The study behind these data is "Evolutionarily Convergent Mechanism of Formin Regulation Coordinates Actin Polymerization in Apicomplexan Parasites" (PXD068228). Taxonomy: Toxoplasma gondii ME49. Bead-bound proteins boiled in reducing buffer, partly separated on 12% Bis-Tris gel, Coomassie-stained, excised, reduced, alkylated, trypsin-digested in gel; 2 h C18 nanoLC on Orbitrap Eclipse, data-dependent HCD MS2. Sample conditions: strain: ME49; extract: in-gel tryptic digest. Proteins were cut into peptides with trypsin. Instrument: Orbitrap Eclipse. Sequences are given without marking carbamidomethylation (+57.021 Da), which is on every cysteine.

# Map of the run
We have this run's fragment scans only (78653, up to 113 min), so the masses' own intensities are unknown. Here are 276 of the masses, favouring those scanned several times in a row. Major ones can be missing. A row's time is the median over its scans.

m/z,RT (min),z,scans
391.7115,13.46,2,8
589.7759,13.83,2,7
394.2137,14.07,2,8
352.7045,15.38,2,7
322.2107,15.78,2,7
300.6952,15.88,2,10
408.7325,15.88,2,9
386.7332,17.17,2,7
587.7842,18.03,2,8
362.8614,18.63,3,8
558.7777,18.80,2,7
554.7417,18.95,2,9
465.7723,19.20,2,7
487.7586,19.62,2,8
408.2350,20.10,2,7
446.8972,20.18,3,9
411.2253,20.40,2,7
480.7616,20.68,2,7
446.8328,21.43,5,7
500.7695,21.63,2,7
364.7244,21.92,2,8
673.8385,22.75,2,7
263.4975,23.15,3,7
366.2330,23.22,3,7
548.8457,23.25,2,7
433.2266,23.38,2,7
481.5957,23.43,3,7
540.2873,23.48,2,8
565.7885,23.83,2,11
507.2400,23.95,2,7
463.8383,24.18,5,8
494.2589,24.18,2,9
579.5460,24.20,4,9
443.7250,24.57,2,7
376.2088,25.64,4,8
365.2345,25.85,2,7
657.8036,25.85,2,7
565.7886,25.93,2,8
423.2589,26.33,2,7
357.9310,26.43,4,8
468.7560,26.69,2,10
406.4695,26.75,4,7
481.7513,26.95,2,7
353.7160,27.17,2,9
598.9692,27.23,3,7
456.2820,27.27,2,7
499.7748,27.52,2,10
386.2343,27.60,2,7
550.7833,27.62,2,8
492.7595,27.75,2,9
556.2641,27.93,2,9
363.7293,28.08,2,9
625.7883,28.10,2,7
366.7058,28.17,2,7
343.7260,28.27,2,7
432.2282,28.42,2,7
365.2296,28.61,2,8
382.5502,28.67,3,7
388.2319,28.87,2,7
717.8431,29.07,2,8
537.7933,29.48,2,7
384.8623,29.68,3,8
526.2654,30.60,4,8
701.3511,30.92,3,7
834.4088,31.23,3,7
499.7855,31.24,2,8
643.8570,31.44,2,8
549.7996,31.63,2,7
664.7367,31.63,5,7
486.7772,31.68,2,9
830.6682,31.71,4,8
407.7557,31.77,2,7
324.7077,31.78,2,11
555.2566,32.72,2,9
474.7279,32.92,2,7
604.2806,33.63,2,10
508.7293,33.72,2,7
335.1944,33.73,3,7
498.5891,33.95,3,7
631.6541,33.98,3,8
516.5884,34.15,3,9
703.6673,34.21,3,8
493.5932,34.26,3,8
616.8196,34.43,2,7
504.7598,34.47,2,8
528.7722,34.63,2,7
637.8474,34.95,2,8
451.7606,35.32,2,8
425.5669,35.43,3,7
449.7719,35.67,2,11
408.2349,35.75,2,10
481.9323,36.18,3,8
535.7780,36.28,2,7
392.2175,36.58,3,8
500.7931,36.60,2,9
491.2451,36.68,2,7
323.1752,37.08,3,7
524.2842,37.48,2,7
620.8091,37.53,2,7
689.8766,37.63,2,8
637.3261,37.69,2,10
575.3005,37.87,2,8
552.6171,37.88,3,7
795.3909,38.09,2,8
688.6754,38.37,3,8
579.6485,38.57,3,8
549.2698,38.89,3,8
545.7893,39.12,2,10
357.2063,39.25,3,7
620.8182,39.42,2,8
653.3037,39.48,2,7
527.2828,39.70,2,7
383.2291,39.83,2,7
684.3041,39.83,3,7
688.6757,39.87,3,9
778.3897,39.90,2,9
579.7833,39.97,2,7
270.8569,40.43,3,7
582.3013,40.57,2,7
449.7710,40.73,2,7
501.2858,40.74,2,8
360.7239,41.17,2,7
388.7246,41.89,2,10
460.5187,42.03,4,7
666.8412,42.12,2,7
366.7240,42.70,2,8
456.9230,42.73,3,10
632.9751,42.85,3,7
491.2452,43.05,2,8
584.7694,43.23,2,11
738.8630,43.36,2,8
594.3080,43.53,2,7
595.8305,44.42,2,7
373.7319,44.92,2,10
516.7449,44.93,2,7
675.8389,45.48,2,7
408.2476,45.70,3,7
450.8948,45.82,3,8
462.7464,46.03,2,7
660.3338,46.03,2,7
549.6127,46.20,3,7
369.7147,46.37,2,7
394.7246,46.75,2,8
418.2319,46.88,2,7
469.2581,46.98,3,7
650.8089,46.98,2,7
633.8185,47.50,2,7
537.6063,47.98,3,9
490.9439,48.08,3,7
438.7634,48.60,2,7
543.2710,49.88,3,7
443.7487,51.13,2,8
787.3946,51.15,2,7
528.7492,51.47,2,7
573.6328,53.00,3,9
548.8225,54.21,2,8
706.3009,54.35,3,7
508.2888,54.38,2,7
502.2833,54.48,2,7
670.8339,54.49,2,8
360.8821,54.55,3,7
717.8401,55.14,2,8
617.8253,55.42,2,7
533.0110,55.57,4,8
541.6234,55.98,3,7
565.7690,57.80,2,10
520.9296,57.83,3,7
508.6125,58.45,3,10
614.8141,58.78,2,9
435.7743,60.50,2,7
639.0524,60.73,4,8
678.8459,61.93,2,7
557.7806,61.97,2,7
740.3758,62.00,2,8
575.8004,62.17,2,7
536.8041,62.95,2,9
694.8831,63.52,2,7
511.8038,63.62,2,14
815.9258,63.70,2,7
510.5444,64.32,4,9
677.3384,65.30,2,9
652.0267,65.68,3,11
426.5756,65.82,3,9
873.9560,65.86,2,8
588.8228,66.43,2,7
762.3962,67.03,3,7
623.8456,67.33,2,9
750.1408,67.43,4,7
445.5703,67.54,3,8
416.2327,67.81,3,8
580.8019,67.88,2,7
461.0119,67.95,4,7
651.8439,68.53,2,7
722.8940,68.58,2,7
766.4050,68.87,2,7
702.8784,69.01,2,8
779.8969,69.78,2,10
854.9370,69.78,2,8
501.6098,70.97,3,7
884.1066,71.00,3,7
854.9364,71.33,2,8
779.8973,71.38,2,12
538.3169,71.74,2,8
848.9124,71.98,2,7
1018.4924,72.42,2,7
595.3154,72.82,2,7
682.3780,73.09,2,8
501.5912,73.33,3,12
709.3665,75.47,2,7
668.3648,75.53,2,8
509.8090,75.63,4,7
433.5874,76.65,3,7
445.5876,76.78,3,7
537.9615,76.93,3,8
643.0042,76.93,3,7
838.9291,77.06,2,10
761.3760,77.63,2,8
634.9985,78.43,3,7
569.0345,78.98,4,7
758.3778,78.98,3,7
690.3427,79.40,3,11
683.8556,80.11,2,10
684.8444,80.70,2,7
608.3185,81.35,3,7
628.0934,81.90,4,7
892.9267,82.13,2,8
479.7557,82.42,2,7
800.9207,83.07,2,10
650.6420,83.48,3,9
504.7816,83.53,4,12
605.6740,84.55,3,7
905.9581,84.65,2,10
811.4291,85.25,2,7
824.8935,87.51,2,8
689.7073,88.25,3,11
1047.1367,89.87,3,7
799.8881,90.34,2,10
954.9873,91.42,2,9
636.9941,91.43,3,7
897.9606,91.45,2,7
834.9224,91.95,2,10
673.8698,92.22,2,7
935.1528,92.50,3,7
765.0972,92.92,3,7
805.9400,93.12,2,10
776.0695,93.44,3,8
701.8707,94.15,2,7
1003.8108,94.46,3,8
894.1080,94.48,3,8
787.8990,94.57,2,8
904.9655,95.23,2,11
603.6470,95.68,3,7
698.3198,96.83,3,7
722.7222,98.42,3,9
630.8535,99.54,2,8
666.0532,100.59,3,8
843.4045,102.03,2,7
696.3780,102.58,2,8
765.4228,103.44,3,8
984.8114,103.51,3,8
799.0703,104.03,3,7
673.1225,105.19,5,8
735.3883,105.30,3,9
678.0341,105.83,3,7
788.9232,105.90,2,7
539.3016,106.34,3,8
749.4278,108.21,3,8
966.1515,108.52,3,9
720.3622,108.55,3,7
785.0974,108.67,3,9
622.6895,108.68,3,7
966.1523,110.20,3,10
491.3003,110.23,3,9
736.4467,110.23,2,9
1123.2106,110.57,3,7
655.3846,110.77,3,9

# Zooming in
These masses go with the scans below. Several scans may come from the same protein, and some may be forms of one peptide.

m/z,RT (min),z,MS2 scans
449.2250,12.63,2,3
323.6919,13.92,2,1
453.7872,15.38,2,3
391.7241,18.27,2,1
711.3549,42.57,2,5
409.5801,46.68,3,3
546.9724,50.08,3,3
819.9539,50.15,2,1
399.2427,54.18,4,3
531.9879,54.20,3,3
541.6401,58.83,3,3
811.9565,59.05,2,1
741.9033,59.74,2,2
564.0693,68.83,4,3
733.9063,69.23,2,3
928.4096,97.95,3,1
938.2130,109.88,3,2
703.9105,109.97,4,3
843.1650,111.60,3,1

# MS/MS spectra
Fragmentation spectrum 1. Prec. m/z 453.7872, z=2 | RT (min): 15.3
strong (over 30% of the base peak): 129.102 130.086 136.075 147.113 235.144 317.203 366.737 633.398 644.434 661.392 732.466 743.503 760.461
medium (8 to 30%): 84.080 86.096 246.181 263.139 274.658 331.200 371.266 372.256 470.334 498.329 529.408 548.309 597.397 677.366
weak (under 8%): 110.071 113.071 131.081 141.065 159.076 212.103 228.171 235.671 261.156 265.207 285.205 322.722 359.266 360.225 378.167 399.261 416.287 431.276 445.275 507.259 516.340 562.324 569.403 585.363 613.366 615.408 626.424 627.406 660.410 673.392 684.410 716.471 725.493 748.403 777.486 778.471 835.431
Peptide call: YVDK[Trimethyl]IVK 0.90
Peak annotations:
imm. K-17	84.080
imm. L/I	86.096
y1-18	129.102
y1-17	130.086
imm. Y	136.075
y1	147.113
y2-18	228.171
a2	235.144
y2	246.181
b2	263.139
y4^2+	265.207
b4^2+	274.658
y5^2+	322.722
b5^2+	331.200
y3	359.266
y6^2+	372.256
b3	378.167
internal-DK[Trimethyl]I	399.261
precursor-17^2+	445.275
internal-VDK[Trimethyl]I	498.329
y4	529.408
b4	548.309
y5-18	626.424
y5-17	627.406
a5	633.398
y5	644.434
b5	661.392
y6-18	725.493
a6	732.466
y6	743.503
b6	760.461

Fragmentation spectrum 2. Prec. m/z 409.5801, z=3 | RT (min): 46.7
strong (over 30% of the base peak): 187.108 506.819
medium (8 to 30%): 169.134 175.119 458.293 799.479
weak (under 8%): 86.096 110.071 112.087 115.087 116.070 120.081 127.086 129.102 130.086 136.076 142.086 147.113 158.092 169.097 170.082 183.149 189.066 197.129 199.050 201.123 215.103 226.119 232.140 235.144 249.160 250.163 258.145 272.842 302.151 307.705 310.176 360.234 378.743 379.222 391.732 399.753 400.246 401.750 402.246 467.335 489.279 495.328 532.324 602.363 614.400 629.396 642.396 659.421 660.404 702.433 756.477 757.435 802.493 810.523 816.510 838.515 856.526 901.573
Peptide call: DVPVPQK[Trimethyl]VFR 0.75
Peak annotations:
imm. R-17	112.087
imm. F	120.081
y1-17	158.092
internal-VP-28	169.134
y1	175.119
a2	187.108
internal-VP	197.129
b2	215.103
internal-PQ	226.119
y5^2+	360.234
y6-17^2+	400.246
y7^2+	458.293
internal-VPQK[Trimethyl]	495.328
y8^2+	506.819
internal-PQK[Trimethyl]VF	642.396
y5-17	702.433
y6-17	799.479
y6	816.510

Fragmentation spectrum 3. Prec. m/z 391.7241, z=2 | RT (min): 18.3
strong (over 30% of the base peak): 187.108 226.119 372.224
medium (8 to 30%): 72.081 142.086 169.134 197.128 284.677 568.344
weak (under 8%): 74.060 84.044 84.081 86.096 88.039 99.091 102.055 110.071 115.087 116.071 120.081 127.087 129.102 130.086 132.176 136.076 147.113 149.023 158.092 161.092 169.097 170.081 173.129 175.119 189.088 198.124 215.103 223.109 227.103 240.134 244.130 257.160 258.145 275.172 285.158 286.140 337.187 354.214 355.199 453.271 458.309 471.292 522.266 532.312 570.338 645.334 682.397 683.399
Peptide call: DVPVPQK 0.99
Peak annotations:
imm. V	72.081
imm. Q-17	84.044
imm. K-17	84.081
a1	88.039
y1-18	129.102
y1-17	130.086
y1	147.113
internal-VP-28	169.134
a2	187.108
internal-VP	197.128
internal-PQ-28	198.124
b2	215.103
internal-PQ	226.119
y2-18	257.160
y2-17	258.145
y2	275.172
y5^2+	284.677
y3-18	354.214
y3-17	355.199
y3	372.224
y4	471.292
y5	568.344

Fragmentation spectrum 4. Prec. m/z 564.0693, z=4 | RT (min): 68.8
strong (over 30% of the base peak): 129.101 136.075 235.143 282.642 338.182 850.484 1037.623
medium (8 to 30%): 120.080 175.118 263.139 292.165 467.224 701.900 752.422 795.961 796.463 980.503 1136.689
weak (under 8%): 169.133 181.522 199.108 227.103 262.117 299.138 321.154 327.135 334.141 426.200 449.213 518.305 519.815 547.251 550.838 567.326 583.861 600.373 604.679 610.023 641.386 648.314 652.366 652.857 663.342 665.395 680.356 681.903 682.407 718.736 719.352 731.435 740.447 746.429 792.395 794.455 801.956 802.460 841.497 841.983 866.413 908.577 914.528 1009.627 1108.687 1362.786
Peptide call: VYYKPVTVEK[Trimethyl]IVEVPEYR 0.85
Peak annotations:
imm. Y	136.075
y1	175.118
internal-PE-28	199.108
internal-PE	227.103
a2	235.143
b2	263.139
y4^2+	282.642
internal-YK	292.165
internal-YY-28	299.138
y2-17	321.154
internal-YY	327.135
y2	338.182
b3	426.200
y3-18	449.213
y3	467.224
y4-17	547.251
y14^3+	567.326
y15^3+	610.023
y10^2+	652.366
y5	663.342
b11^2+	681.903
b11^2+ isotope	682.407
y11^2+	701.900
y17^3+	718.736
b12^2+	731.435
y12^2+	752.422
y6	792.395
b13^2+	795.961
b13^2+ isotope	796.463
y13^2+	801.956
y13^2+ isotope	802.460
y14^2+	850.484
y15^2+	914.528

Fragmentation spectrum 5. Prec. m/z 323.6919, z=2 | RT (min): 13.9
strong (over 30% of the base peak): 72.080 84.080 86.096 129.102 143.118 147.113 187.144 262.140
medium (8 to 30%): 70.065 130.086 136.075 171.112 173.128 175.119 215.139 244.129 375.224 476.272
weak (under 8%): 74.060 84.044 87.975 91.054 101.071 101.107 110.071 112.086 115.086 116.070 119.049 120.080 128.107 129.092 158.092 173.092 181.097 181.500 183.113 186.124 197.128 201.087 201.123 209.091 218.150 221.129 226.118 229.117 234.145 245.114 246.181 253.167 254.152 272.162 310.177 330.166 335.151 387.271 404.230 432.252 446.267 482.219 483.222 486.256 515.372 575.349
Peptide call: none found

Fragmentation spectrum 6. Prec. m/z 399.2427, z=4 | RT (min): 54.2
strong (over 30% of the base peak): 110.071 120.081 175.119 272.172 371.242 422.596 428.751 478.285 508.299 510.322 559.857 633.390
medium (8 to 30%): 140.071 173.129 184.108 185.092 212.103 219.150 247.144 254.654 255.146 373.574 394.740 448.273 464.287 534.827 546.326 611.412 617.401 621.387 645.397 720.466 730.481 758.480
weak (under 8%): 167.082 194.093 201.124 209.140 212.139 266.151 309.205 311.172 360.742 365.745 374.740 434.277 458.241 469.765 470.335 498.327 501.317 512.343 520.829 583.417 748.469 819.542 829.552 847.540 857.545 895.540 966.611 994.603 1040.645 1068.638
Peptide call: QTVFVEK[Trimethyl]VIHVPR 0.85
Peak annotations:
imm. H	110.071
imm. F	120.081
internal-TV-28	173.129
y1	175.119
internal-TV	201.124
b2-18	212.103
internal-VF-28	219.150
internal-VF	247.144
y4^2+	254.654
y2-17	255.146
y2	272.172
b3-18	311.172
y3	371.242
y9^3+	373.574
precursor-18^4+	394.740
y10^3+	422.596
b7-18^2+	428.751
b4-18	458.241
b8-18^2+	478.285
internal-VEK[Trimethyl]V	498.327
y8-18^2+	501.317
y4	508.299
y8^2+	510.322
internal-EK[Trimethyl]VI	512.343
b9-18^2+	534.827
internal-FVEK[Trimethyl]	546.326
y9^2+	559.857
y5	621.387
y10^2+	633.390
b9-18	1068.638

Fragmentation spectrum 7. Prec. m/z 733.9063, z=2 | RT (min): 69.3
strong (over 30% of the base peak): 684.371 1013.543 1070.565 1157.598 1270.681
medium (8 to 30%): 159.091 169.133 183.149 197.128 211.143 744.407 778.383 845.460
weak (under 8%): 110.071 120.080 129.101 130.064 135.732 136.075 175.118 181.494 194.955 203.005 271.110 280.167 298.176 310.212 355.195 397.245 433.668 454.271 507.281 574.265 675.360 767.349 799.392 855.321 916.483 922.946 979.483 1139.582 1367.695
Peptide call: VPISGPATPVLMER 0.99
Peak annotations:
a2	169.133
y1	175.118
internal-PI-28	183.149
b2	197.128
internal-PI	211.143
internal-PIS-18	280.167
internal-PIS	298.176
b3	310.212
internal-PISG	355.195
b4	397.245
y9^2+	507.281
y13-18^2+	675.360
y13^2+	684.371
y6	744.407
y7	845.460
y8	916.483
y9	1013.543
y10	1070.565
y11-18	1139.582
y11	1157.598
y12	1270.681

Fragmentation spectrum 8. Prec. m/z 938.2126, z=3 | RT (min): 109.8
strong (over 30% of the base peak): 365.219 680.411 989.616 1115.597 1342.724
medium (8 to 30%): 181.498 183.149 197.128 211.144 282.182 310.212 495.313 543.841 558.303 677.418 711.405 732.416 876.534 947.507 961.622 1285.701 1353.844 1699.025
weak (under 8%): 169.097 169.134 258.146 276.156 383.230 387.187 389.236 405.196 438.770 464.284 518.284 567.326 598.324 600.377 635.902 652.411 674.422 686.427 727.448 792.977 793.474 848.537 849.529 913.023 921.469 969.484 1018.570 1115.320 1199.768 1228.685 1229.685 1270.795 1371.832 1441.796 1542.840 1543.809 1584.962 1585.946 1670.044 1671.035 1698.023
Peptide call: ERLPAIPVLPLATVGGLPASQTLIEEK 0.99
Peak annotations:
internal-PA	169.097
internal-PV-28	169.134
internal-LP-28	183.149
internal-PV	197.128
internal-LP	211.144
y2-18	258.146
y2	276.156
internal-LPA	282.182
internal-IPV	310.212
internal-PLAT	383.230
y3-18	387.187
b7^2+	389.236
y3	405.196
b8^2+	438.770
b9^2+	495.313
y4	518.284
b10^2+	543.841
y10^2+	558.303
b5	567.326
internal-PASQTL	598.324
b11^2+	600.377
b12^2+	635.902
a6	652.411
b13-18^2+	677.418
b6	680.411
b13^2+	686.427
b14-17^2+	727.448
y6	732.416
b16^2+	792.977
b16^2+ isotope	793.474
a8	848.537
b17^2+	849.529
b8	876.534
y8	947.507
a9	961.622
b9	989.616
y10	1115.597
y11	1228.685
y11 isotope	1229.685
b12	1270.795
y12	1285.701
y13	1342.724
b13	1371.832
y14	1441.796
y15	1542.840
b16	1584.962
a17	1670.044
a17 isotope	1671.035
b17	1698.023

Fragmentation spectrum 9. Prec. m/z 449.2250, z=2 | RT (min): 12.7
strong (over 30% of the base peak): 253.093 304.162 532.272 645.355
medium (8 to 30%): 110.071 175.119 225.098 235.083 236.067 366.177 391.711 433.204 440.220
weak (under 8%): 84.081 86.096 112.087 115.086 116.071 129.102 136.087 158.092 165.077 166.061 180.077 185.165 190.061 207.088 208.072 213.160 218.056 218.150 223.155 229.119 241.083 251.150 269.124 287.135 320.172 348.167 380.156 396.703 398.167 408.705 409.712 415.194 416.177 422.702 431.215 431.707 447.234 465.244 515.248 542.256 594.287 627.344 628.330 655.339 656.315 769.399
Peptide call: DHLVEER 0.99
Peak annotations:
imm. L/I	86.096
imm. H	110.071
imm. R-17	112.087
y1-17	158.092
y1	175.119
internal-LV-28	185.165
internal-LV	213.160
internal-HL-28	223.155
a2	225.098
internal-VE	229.119
b2-18	235.083
internal-HL	251.150
b2	253.093
y2-17	287.135
y2	304.162
b3-18	348.167
b3	366.177
y6^2+	391.711
y3-18	415.194
y3-17	416.177
y3	433.204
precursor-18^2+	440.220
b4-18	447.234
b4	465.244
y4-17	515.248
y4	532.272
b5	594.287
y5-18	627.344
y5-17	628.330
y5	645.355

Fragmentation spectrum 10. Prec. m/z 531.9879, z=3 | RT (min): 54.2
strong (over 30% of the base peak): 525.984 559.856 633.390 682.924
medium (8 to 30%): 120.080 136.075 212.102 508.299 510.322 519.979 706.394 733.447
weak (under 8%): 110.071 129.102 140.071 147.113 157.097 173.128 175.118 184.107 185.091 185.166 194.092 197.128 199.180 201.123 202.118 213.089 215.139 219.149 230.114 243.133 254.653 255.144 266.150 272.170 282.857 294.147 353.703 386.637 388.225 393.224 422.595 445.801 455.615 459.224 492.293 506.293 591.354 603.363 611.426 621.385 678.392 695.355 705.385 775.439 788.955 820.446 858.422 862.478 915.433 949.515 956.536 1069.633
Same neutral mass as scan 6, in a different charge state and at about the same time. Recurring here: scan 6's y2, y4, y4^2+, y5, y8^2+, y9^2+, y10^2+ and y10^3+.
Peptide call: QTVFVEK[Trimethyl]VIHVPR 0.90
Peak annotations:
imm. H	110.071
imm. F	120.080
internal-TV-28	173.128
y1	175.118
internal-VP	197.128
internal-TV	201.123
a2	202.118
b2-18	212.102
b2-17	213.089
b2	230.114
y4^2+	254.653
y2-17	255.144
y2	272.170
y10^3+	422.595
y7^2+	445.801
b4-17	459.224
y4	508.299
y8^2+	510.322
precursor-18^3+	525.984
y9^2+	559.856
y5	621.385
y10^2+	633.390
y11^2+	682.924
y12^2+	733.447
b8-17	956.536
b9-17	1069.633

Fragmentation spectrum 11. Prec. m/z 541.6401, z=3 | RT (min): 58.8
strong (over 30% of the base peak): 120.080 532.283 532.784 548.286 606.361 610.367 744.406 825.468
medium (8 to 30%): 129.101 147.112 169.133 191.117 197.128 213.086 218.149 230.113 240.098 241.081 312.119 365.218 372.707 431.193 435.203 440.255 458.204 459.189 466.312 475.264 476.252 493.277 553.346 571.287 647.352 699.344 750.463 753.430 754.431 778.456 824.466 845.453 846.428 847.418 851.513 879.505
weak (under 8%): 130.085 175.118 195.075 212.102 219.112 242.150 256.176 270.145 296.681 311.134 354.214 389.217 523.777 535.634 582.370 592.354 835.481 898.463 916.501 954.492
Compared with scan 7, the neutral mass is about 156.10 Da heavier. The peaks in common include scan 7's y1, y6 and y7. Shifted by that mass: that scan's b3 to 466.312 (b4 here), b4 to 553.346 (b5 here).
Peptide call: RVPISGPATPVLMER 0.99
Peak annotations:
b2-17^2+	120.080
internal-VP-28	169.133
y1	175.118
internal-VP	197.128
b2	256.176
internal-PAT	270.145
b6-18^2+	296.681
b7^2+	354.214
y6^2+	372.707
y3	435.203
b9^2+	440.255
b4	466.312
precursor-18^3+	535.634
y4	548.286
b5	553.346
a6	582.370
b6-18	592.354
b6	610.367
y5	647.352
y6	744.406
a8	750.463
b8	778.456
y7	845.453
a9	851.513
b9	879.505
Probable co-eluting peptide: QEAFIQFAK, charge 2, m/z 541.29; its peaks: y1 147.112, y2 218.149, y3 365.218, y4 493.277, y5 606.361, y6 753.430, y7 824.466

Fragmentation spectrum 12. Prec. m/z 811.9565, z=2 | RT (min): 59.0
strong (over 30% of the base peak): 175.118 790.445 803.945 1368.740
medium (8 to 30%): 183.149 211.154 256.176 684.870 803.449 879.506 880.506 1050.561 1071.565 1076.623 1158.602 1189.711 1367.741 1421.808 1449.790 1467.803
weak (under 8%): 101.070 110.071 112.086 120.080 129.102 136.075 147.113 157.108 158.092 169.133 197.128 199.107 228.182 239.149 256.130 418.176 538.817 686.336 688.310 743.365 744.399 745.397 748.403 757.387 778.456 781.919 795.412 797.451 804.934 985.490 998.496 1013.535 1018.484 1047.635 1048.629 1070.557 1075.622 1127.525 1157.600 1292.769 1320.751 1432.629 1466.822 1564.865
Same neutral mass as scan 11, at another charge and at about the same time. Shared peaks include that scan's b2, b8, b9, y1 and y6.
Peptide call: RVPISGPATPVLMER 0.99
Peak annotations:
imm. R-17	112.086
y1-18	157.108
y1-17	158.092
y1	175.118
a2	228.182
b2-17	239.149
b2	256.176
y3-17	418.176
y6	744.399
b8	778.456
precursor-17^2+	803.449
b9	879.506
y9	1013.535
a11	1047.635
a11 isotope	1048.629
y10	1070.557
b11	1075.622
y11	1157.600
y13	1367.741
y14-17	1449.790
y14	1466.822

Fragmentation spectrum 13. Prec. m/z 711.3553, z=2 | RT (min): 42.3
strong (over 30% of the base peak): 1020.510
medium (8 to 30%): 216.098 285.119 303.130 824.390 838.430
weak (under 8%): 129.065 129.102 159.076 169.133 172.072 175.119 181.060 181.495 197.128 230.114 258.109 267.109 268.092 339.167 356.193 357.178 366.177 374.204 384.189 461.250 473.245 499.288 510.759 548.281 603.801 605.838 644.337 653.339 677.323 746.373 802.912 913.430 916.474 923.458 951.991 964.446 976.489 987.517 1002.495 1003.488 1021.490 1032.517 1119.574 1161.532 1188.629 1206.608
Peptide call: TNSVPVFESTQGR 0.99
Peak annotations:
internal-VP-28	169.133
y1	175.119
internal-VP	197.128
b2	216.098
internal-TQ	230.114
b3-18	285.119
b3	303.130
y6^2+	339.167
b4-18	384.189
y4	461.250
y9^2+	510.759
y5	548.281
y11^2+	603.801
y6	677.323
y7	824.390
y8	923.458
y9-18	1002.495
y9-17	1003.488
y9	1020.510
y10	1119.574
y11	1206.608

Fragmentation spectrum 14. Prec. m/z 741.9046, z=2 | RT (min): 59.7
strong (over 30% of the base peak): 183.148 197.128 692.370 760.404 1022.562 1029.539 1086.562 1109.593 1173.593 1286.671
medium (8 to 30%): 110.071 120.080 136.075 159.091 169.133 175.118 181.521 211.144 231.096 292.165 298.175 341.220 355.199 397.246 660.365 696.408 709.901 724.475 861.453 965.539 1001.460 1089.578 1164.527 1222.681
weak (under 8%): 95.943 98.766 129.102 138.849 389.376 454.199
Against scan 7, this peptide measures about 16.00 Da heavier. Shared peaks include scan 7's b2, b4 and y1. Shifted by that mass: that scan's y6 to 760.404, y7 to 861.453, y9 to 1029.539, y10 to 1086.562, y11 to 1173.593.
Peptide call: VPISGPATPVLM[Oxidation]ER 0.99
Peak annotations:
a2	169.133
y1	175.118
internal-PI-28	183.148
b2	197.128
internal-PI	211.144
internal-PIS	298.175
internal-PISG	355.199
b4	397.246
y13-64^2+	660.365
y13^2+	692.370
y6-64	696.408
precursor-64^2+	709.901
y6	760.404
y7	861.453
y9-64	965.539
y10-64	1022.562
y9	1029.539
y10	1086.562
y11-64	1109.593
y11	1173.593
y12-64	1222.681
y12	1286.671

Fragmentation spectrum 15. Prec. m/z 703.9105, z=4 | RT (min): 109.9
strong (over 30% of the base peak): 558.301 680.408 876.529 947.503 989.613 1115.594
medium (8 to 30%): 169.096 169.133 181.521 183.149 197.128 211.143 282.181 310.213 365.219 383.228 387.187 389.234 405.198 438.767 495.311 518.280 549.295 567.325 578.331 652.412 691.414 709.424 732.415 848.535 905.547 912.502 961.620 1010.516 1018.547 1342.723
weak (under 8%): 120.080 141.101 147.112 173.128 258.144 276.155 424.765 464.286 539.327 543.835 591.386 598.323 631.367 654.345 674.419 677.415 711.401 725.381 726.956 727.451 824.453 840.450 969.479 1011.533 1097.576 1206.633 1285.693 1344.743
Same neutral mass as scan 8, in a different charge state and at about the same time. Shared peaks include scan 8's y3, y4, y6, y8, y10, y10^2+, y12 and y13.
Peptide call: ERLPAIPVLPLATVGGLPASQTLIEEK 0.99
Peak annotations:
internal-PA-28	141.101
y1	147.112
internal-PA	169.096
internal-PV-28	169.133
internal-LP-28	183.149
internal-PV	197.128
internal-LP	211.143
y2-18	258.144
y2	276.155
internal-LPA	282.181
internal-IPV	310.213
internal-PLAT	383.228
y3-18	387.187
b7^2+	389.234
y3	405.198
b8^2+	438.767
b9^2+	495.311
y4	518.280
a5	539.327
b10^2+	543.835
y10-18^2+	549.295
y10^2+	558.301
b5	567.325
internal-PAIPVL	591.386
internal-PASQTL	598.323
y5	631.367
a6	652.412
b13-18^2+	677.415
b6	680.408
b14-18^2+	726.956
y6	732.415
a8	848.535
b8	876.529
y18^2+	912.502
y8	947.503
a9	961.620
b9	989.613
y9	1018.547
y10-18	1097.576
y10	1115.594
y12	1285.693
y13	1342.723

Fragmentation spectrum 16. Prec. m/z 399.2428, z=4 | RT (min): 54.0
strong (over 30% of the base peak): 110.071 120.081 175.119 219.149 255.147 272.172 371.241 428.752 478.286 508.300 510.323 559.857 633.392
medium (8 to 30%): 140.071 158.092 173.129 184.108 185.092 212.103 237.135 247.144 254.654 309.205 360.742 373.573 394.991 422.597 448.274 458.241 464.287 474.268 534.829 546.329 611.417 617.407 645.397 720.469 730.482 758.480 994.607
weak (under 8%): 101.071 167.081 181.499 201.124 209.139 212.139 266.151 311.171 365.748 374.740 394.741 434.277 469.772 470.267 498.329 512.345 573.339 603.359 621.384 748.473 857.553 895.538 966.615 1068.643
The same neutral mass as scan 10, at another charge and at about the same time. Shared peaks include that scan's y2, y4, y4^2+, y5, y8^2+, y9^2+, y10^2+ and y10^3+.
Peptide call: QTVFVEK[Trimethyl]VIHVPR 0.85
Peak annotations:
a1	101.071
imm. H	110.071
imm. F	120.081
y1-17	158.092
internal-TV-28	173.129
y1	175.119
internal-TV	201.124
internal-HV-28	209.139
b2-18	212.103
internal-VF-28	219.149
internal-HV	237.135
internal-VF	247.144
y4^2+	254.654
y2-17	255.147
y2	272.172
b3-18	311.171
y3	371.241
y9^3+	373.573
precursor-18^4+	394.741
precursor-17^4+	394.991
y10^3+	422.597
b7-18^2+	428.752
b4-18	458.241
b8-18^2+	478.286
internal-VEK[Trimethyl]V	498.329
y4	508.300
y8^2+	510.323
internal-EK[Trimethyl]VI	512.345
b9-18^2+	534.829
internal-FVEK[Trimethyl]	546.329
y9^2+	559.857
b10-18^2+	603.359
y5	621.384
y10^2+	633.392
b9-18	1068.643

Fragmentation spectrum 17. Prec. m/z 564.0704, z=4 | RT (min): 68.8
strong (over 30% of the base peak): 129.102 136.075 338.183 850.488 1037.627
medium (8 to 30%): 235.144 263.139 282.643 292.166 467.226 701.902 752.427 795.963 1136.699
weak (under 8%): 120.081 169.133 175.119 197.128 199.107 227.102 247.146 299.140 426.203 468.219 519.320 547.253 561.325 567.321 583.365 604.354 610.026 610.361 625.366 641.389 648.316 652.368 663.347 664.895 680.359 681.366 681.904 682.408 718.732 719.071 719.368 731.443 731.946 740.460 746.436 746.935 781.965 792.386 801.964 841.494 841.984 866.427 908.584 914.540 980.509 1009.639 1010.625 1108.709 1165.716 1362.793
The same precursor as scan 4 and at about the same time. The peaks in common include scan 4's y11^2+, y12^2+, y13^2+, y14^2+, y14^3+, y15^2+, y15^3+ and y17^3+.
Peptide call: VYYKPVTVEK[Trimethyl]IVEVPEYR 0.85
Peak annotations:
imm. Y	136.075
internal-PV-28	169.133
y1	175.119
internal-PV	197.128
internal-PE-28	199.107
internal-PE	227.102
a2	235.144
b2	263.139
y4^2+	282.643
internal-YK	292.166
y2	338.183
b3	426.203
y3	467.226
y4-17	547.253
y14^3+	567.321
y15^3+	610.026
y15^3+ isotope	610.361
b10^2+	625.366
y10^2+	652.368
y5	663.347
b11^2+	681.904
b11^2+ isotope	682.408
y11^2+	701.902
y17^3+	718.732
y17^3+ isotope	719.071
b12^2+	731.443
b12^2+ isotope	731.946
y12^2+	752.427
y6	792.386
b13^2+	795.963
y13^2+	801.964
y14^2+	850.488
y15^2+	914.540
b11	1362.793

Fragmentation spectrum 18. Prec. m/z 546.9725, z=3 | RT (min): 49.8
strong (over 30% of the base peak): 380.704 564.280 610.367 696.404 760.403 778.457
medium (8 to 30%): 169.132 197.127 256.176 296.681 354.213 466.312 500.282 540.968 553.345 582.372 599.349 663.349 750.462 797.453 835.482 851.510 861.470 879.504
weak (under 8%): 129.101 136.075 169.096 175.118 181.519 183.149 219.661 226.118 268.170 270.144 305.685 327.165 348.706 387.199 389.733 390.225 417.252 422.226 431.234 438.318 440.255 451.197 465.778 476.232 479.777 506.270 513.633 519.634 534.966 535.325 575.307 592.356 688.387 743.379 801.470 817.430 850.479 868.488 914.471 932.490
Against scan 11, this peptide measures about 16.00 Da heavier. Recurring here: scan 11's b4, b5, b6, b7^2+, b8, b9, b9^2+ and y1. Moved by the same mass, divided by the ion's charge: that scan's y3 to 451.197, y4 to 564.280, y5 to 663.349, y6 to 760.403, y6^2+ to 380.704.
Peptide call: RVPISGPATPVLM[Oxidation]ER 0.99
Peak annotations:
internal-PA	169.096
internal-VP-28	169.132
y1	175.118
internal-VP	197.127
internal-GPA	226.118
b2	256.176
b5-18^2+	268.170
internal-PAT	270.144
b6-18^2+	296.681
b6^2+	305.685
internal-GPAT	327.165
y6-64^2+	348.706
b7^2+	354.213
y6^2+	380.704
y3-64	387.199
b8^2+	389.733
y7-18^2+	422.226
a4	438.318
b9^2+	440.255
y3	451.197
b4	466.312
b10-18^2+	479.777
y4-64	500.282
y9-18^2+	506.270
precursor-18^3+	540.968
b5	553.345
y4	564.280
a6	582.372
b6-18	592.356
y5-64	599.349
b6	610.367
y5	663.349
y6-64	696.404
y6-17	743.379
a8	750.462
y6	760.403
b8	778.457
y7-64	797.453
a9	851.510
y8-64	868.488
b9	879.504
y8-18	914.471
y8	932.490

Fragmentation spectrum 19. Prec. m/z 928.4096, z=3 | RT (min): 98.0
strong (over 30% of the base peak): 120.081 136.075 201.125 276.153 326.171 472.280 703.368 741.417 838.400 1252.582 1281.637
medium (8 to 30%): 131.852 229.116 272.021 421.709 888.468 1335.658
Peptide call: EVAYCDSLM[Oxidation]EGLFGCFM[Oxidation]PATPVEK 0.60
Peak annotations:
imm. F	120.081
imm. Y	136.075
a2	201.125
b2	229.116
y2	276.153
internal-PVE	326.171
y4	472.280
y7	741.417
y11	1252.582

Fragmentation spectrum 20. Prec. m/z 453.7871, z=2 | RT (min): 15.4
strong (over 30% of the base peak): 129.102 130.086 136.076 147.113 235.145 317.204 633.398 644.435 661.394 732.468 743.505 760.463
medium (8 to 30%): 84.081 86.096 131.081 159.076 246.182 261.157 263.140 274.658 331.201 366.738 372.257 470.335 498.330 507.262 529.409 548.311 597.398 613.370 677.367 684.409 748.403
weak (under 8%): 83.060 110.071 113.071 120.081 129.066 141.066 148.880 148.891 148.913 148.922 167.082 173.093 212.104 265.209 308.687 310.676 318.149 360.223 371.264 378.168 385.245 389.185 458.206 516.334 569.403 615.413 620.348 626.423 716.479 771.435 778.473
Same precursor as scan 1 and at about the same time. The peaks in common include scan 1's b6, y1, y2, y4, y4^2+, y5, y6 and y6^2+.
Peptide call: YVDK[Trimethyl]IVK 0.90
Peak annotations:
imm. K-17	84.081
imm. L/I	86.096
y1-18	129.102
y1-17	130.086
imm. Y	136.076
y1	147.113
a2	235.145
y2	246.182
b2	263.140
y4^2+	265.209
b4^2+	274.658
b5^2+	331.201
y6^2+	372.257
b3	378.168
internal-VDK[Trimethyl]	385.245
internal-VDK[Trimethyl]I	498.330
y4	529.409
b4	548.311
y5-18	626.423
a5	633.398
y5	644.435
b5	661.394
a6	732.468
y6	743.505
b6	760.463

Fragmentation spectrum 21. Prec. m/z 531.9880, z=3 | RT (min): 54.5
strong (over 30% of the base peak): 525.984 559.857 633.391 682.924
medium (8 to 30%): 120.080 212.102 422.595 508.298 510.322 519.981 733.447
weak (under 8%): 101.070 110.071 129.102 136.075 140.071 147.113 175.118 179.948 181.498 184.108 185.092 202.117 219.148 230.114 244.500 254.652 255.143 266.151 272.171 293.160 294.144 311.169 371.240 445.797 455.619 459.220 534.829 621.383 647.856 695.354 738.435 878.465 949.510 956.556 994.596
The same neutral mass as scan 16, at another charge. The peaks in common include scan 16's y3, y4, y4^2+, y5, y8^2+, y9^2+, y10^2+ and y10^3+.
Peptide call: QTVFVEK[Trimethyl]VIHVPR 0.85
Peak annotations:
a1	101.070
imm. H	110.071
imm. F	120.080
y1	175.118
a2	202.117
b2-18	212.102
b2	230.114
y4^2+	254.652
y2-17	255.143
y2	272.171
b3-18	311.169
y3	371.240
y10^3+	422.595
y7^2+	445.797
y11^3+	455.619
b4-17	459.220
y4	508.298
y8^2+	510.322
precursor-18^3+	525.984
b9-18^2+	534.829
y9^2+	559.857
y5	621.383
y10^2+	633.391
y11^2+	682.924
y12^2+	733.447

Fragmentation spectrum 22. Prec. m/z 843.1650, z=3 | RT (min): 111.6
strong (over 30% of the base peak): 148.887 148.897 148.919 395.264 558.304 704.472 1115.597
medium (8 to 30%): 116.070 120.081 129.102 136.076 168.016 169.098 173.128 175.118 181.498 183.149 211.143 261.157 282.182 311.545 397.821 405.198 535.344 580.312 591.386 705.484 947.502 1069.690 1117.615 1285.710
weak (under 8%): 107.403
Compared with scan 15, the neutral mass is about 285.14 Da lighter. Recurring here: scan 15's y3, y8, y10, y10^2+ and y12. Shifted by that mass: scan 15's b5 to 282.182 (b3 here), b6 to 395.264 (b4 here), b8 to 591.386 (b6 here), b9 to 704.472 (b7 here).
Peptide call: LPAIPVLPLATVGGLPASQTLIEEK 0.90
Peak annotations:
y1-18	129.102
internal-PA	169.098
a2	183.149
b2	211.143
b3	282.182
b4	395.264
y3	405.198
y10^2+	558.304
b6	591.386
b7	704.472
y8	947.502
y10	1115.597
y12	1285.710

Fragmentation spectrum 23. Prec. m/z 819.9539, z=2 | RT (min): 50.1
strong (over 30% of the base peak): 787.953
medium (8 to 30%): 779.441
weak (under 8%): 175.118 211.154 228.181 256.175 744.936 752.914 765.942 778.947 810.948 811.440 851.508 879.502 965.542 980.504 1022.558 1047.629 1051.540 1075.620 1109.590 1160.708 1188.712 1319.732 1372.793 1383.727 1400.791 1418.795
The same neutral mass as scan 18, at another charge and at about the same time. Shared peaks include that scan's b2, b9 and y1.
Peptide call: RVPISGPATPVLM[Oxidation]ER 0.90
Peak annotations:
y1	175.118
a2	228.181
b2	256.175
precursor-64^2+	787.953
precursor-18^2+	810.948
precursor-17^2+	811.440
a9	851.508
b9	879.502
y9-64	965.542
y10-64	1022.558
a11	1047.629
b11	1075.620
y11-64	1109.590
a12	1160.708
b12	1188.712
y13-64	1319.732
y13	1383.727
b14-64	1400.791
y14-64	1418.795

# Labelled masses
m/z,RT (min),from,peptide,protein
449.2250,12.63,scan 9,DHLVEER,ALV9
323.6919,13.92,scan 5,unassigned,-
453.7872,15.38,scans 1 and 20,YVDK[Trimethyl]IVK,ALV9
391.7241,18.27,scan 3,DVPVPQK,ALV9
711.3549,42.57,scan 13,TNSVPVFESTQGR,ALV9
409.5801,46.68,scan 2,DVPVPQK[Trimethyl]VFR (uncertain),"ALV9, if the peptide is right"
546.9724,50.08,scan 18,RVPISGPATPVLM[Oxidation]ER,ALV9
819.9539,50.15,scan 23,RVPISGPATPVLM[Oxidation]ER,ALV9
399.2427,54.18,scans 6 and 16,QTVFVEK[Trimethyl]VIHVPR,ALV9
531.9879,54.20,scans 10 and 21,QTVFVEK[Trimethyl]VIHVPR,ALV9
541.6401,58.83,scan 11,RVPISGPATPVLMER,ALV9
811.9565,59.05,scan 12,RVPISGPATPVLMER,ALV9
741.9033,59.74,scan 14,VPISGPATPVLM[Oxidation]ER,ALV9
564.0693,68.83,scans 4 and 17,VYYKPVTVEK[Trimethyl]IVEVPEYR,ALV9
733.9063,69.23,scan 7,VPISGPATPVLMER,ALV9
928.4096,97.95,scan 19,EVAYCDSLM[Oxidation]EGLFGCFM[Oxidation]PATPVEK (uncertain),"ALV9, if the peptide is right"
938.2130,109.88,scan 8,ERLPAIPVLPLATVGGLPASQTLIEEK,ALV9
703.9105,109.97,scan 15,ERLPAIPVLPLATVGGLPASQTLIEEK,ALV9
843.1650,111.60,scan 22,LPAIPVLPLATVGGLPASQTLIEEK,ALV9

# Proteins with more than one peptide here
- Scans 1, 3, 4, 6, 7, 8, 9, 10, 11, 12, 13, 14, 15, 16, 17, 18, 20, 21, 22 and 23: 10 peptides of Alveolin domain containing intermediate filament IMC14 (ALV9, A0A125YGR4). These scans cover residues 13-39, 62-81, 154-171, 178-184, 202-208, 214-226 and 235-249 of its 733 residues. Scans 2 and 19 may belong here too.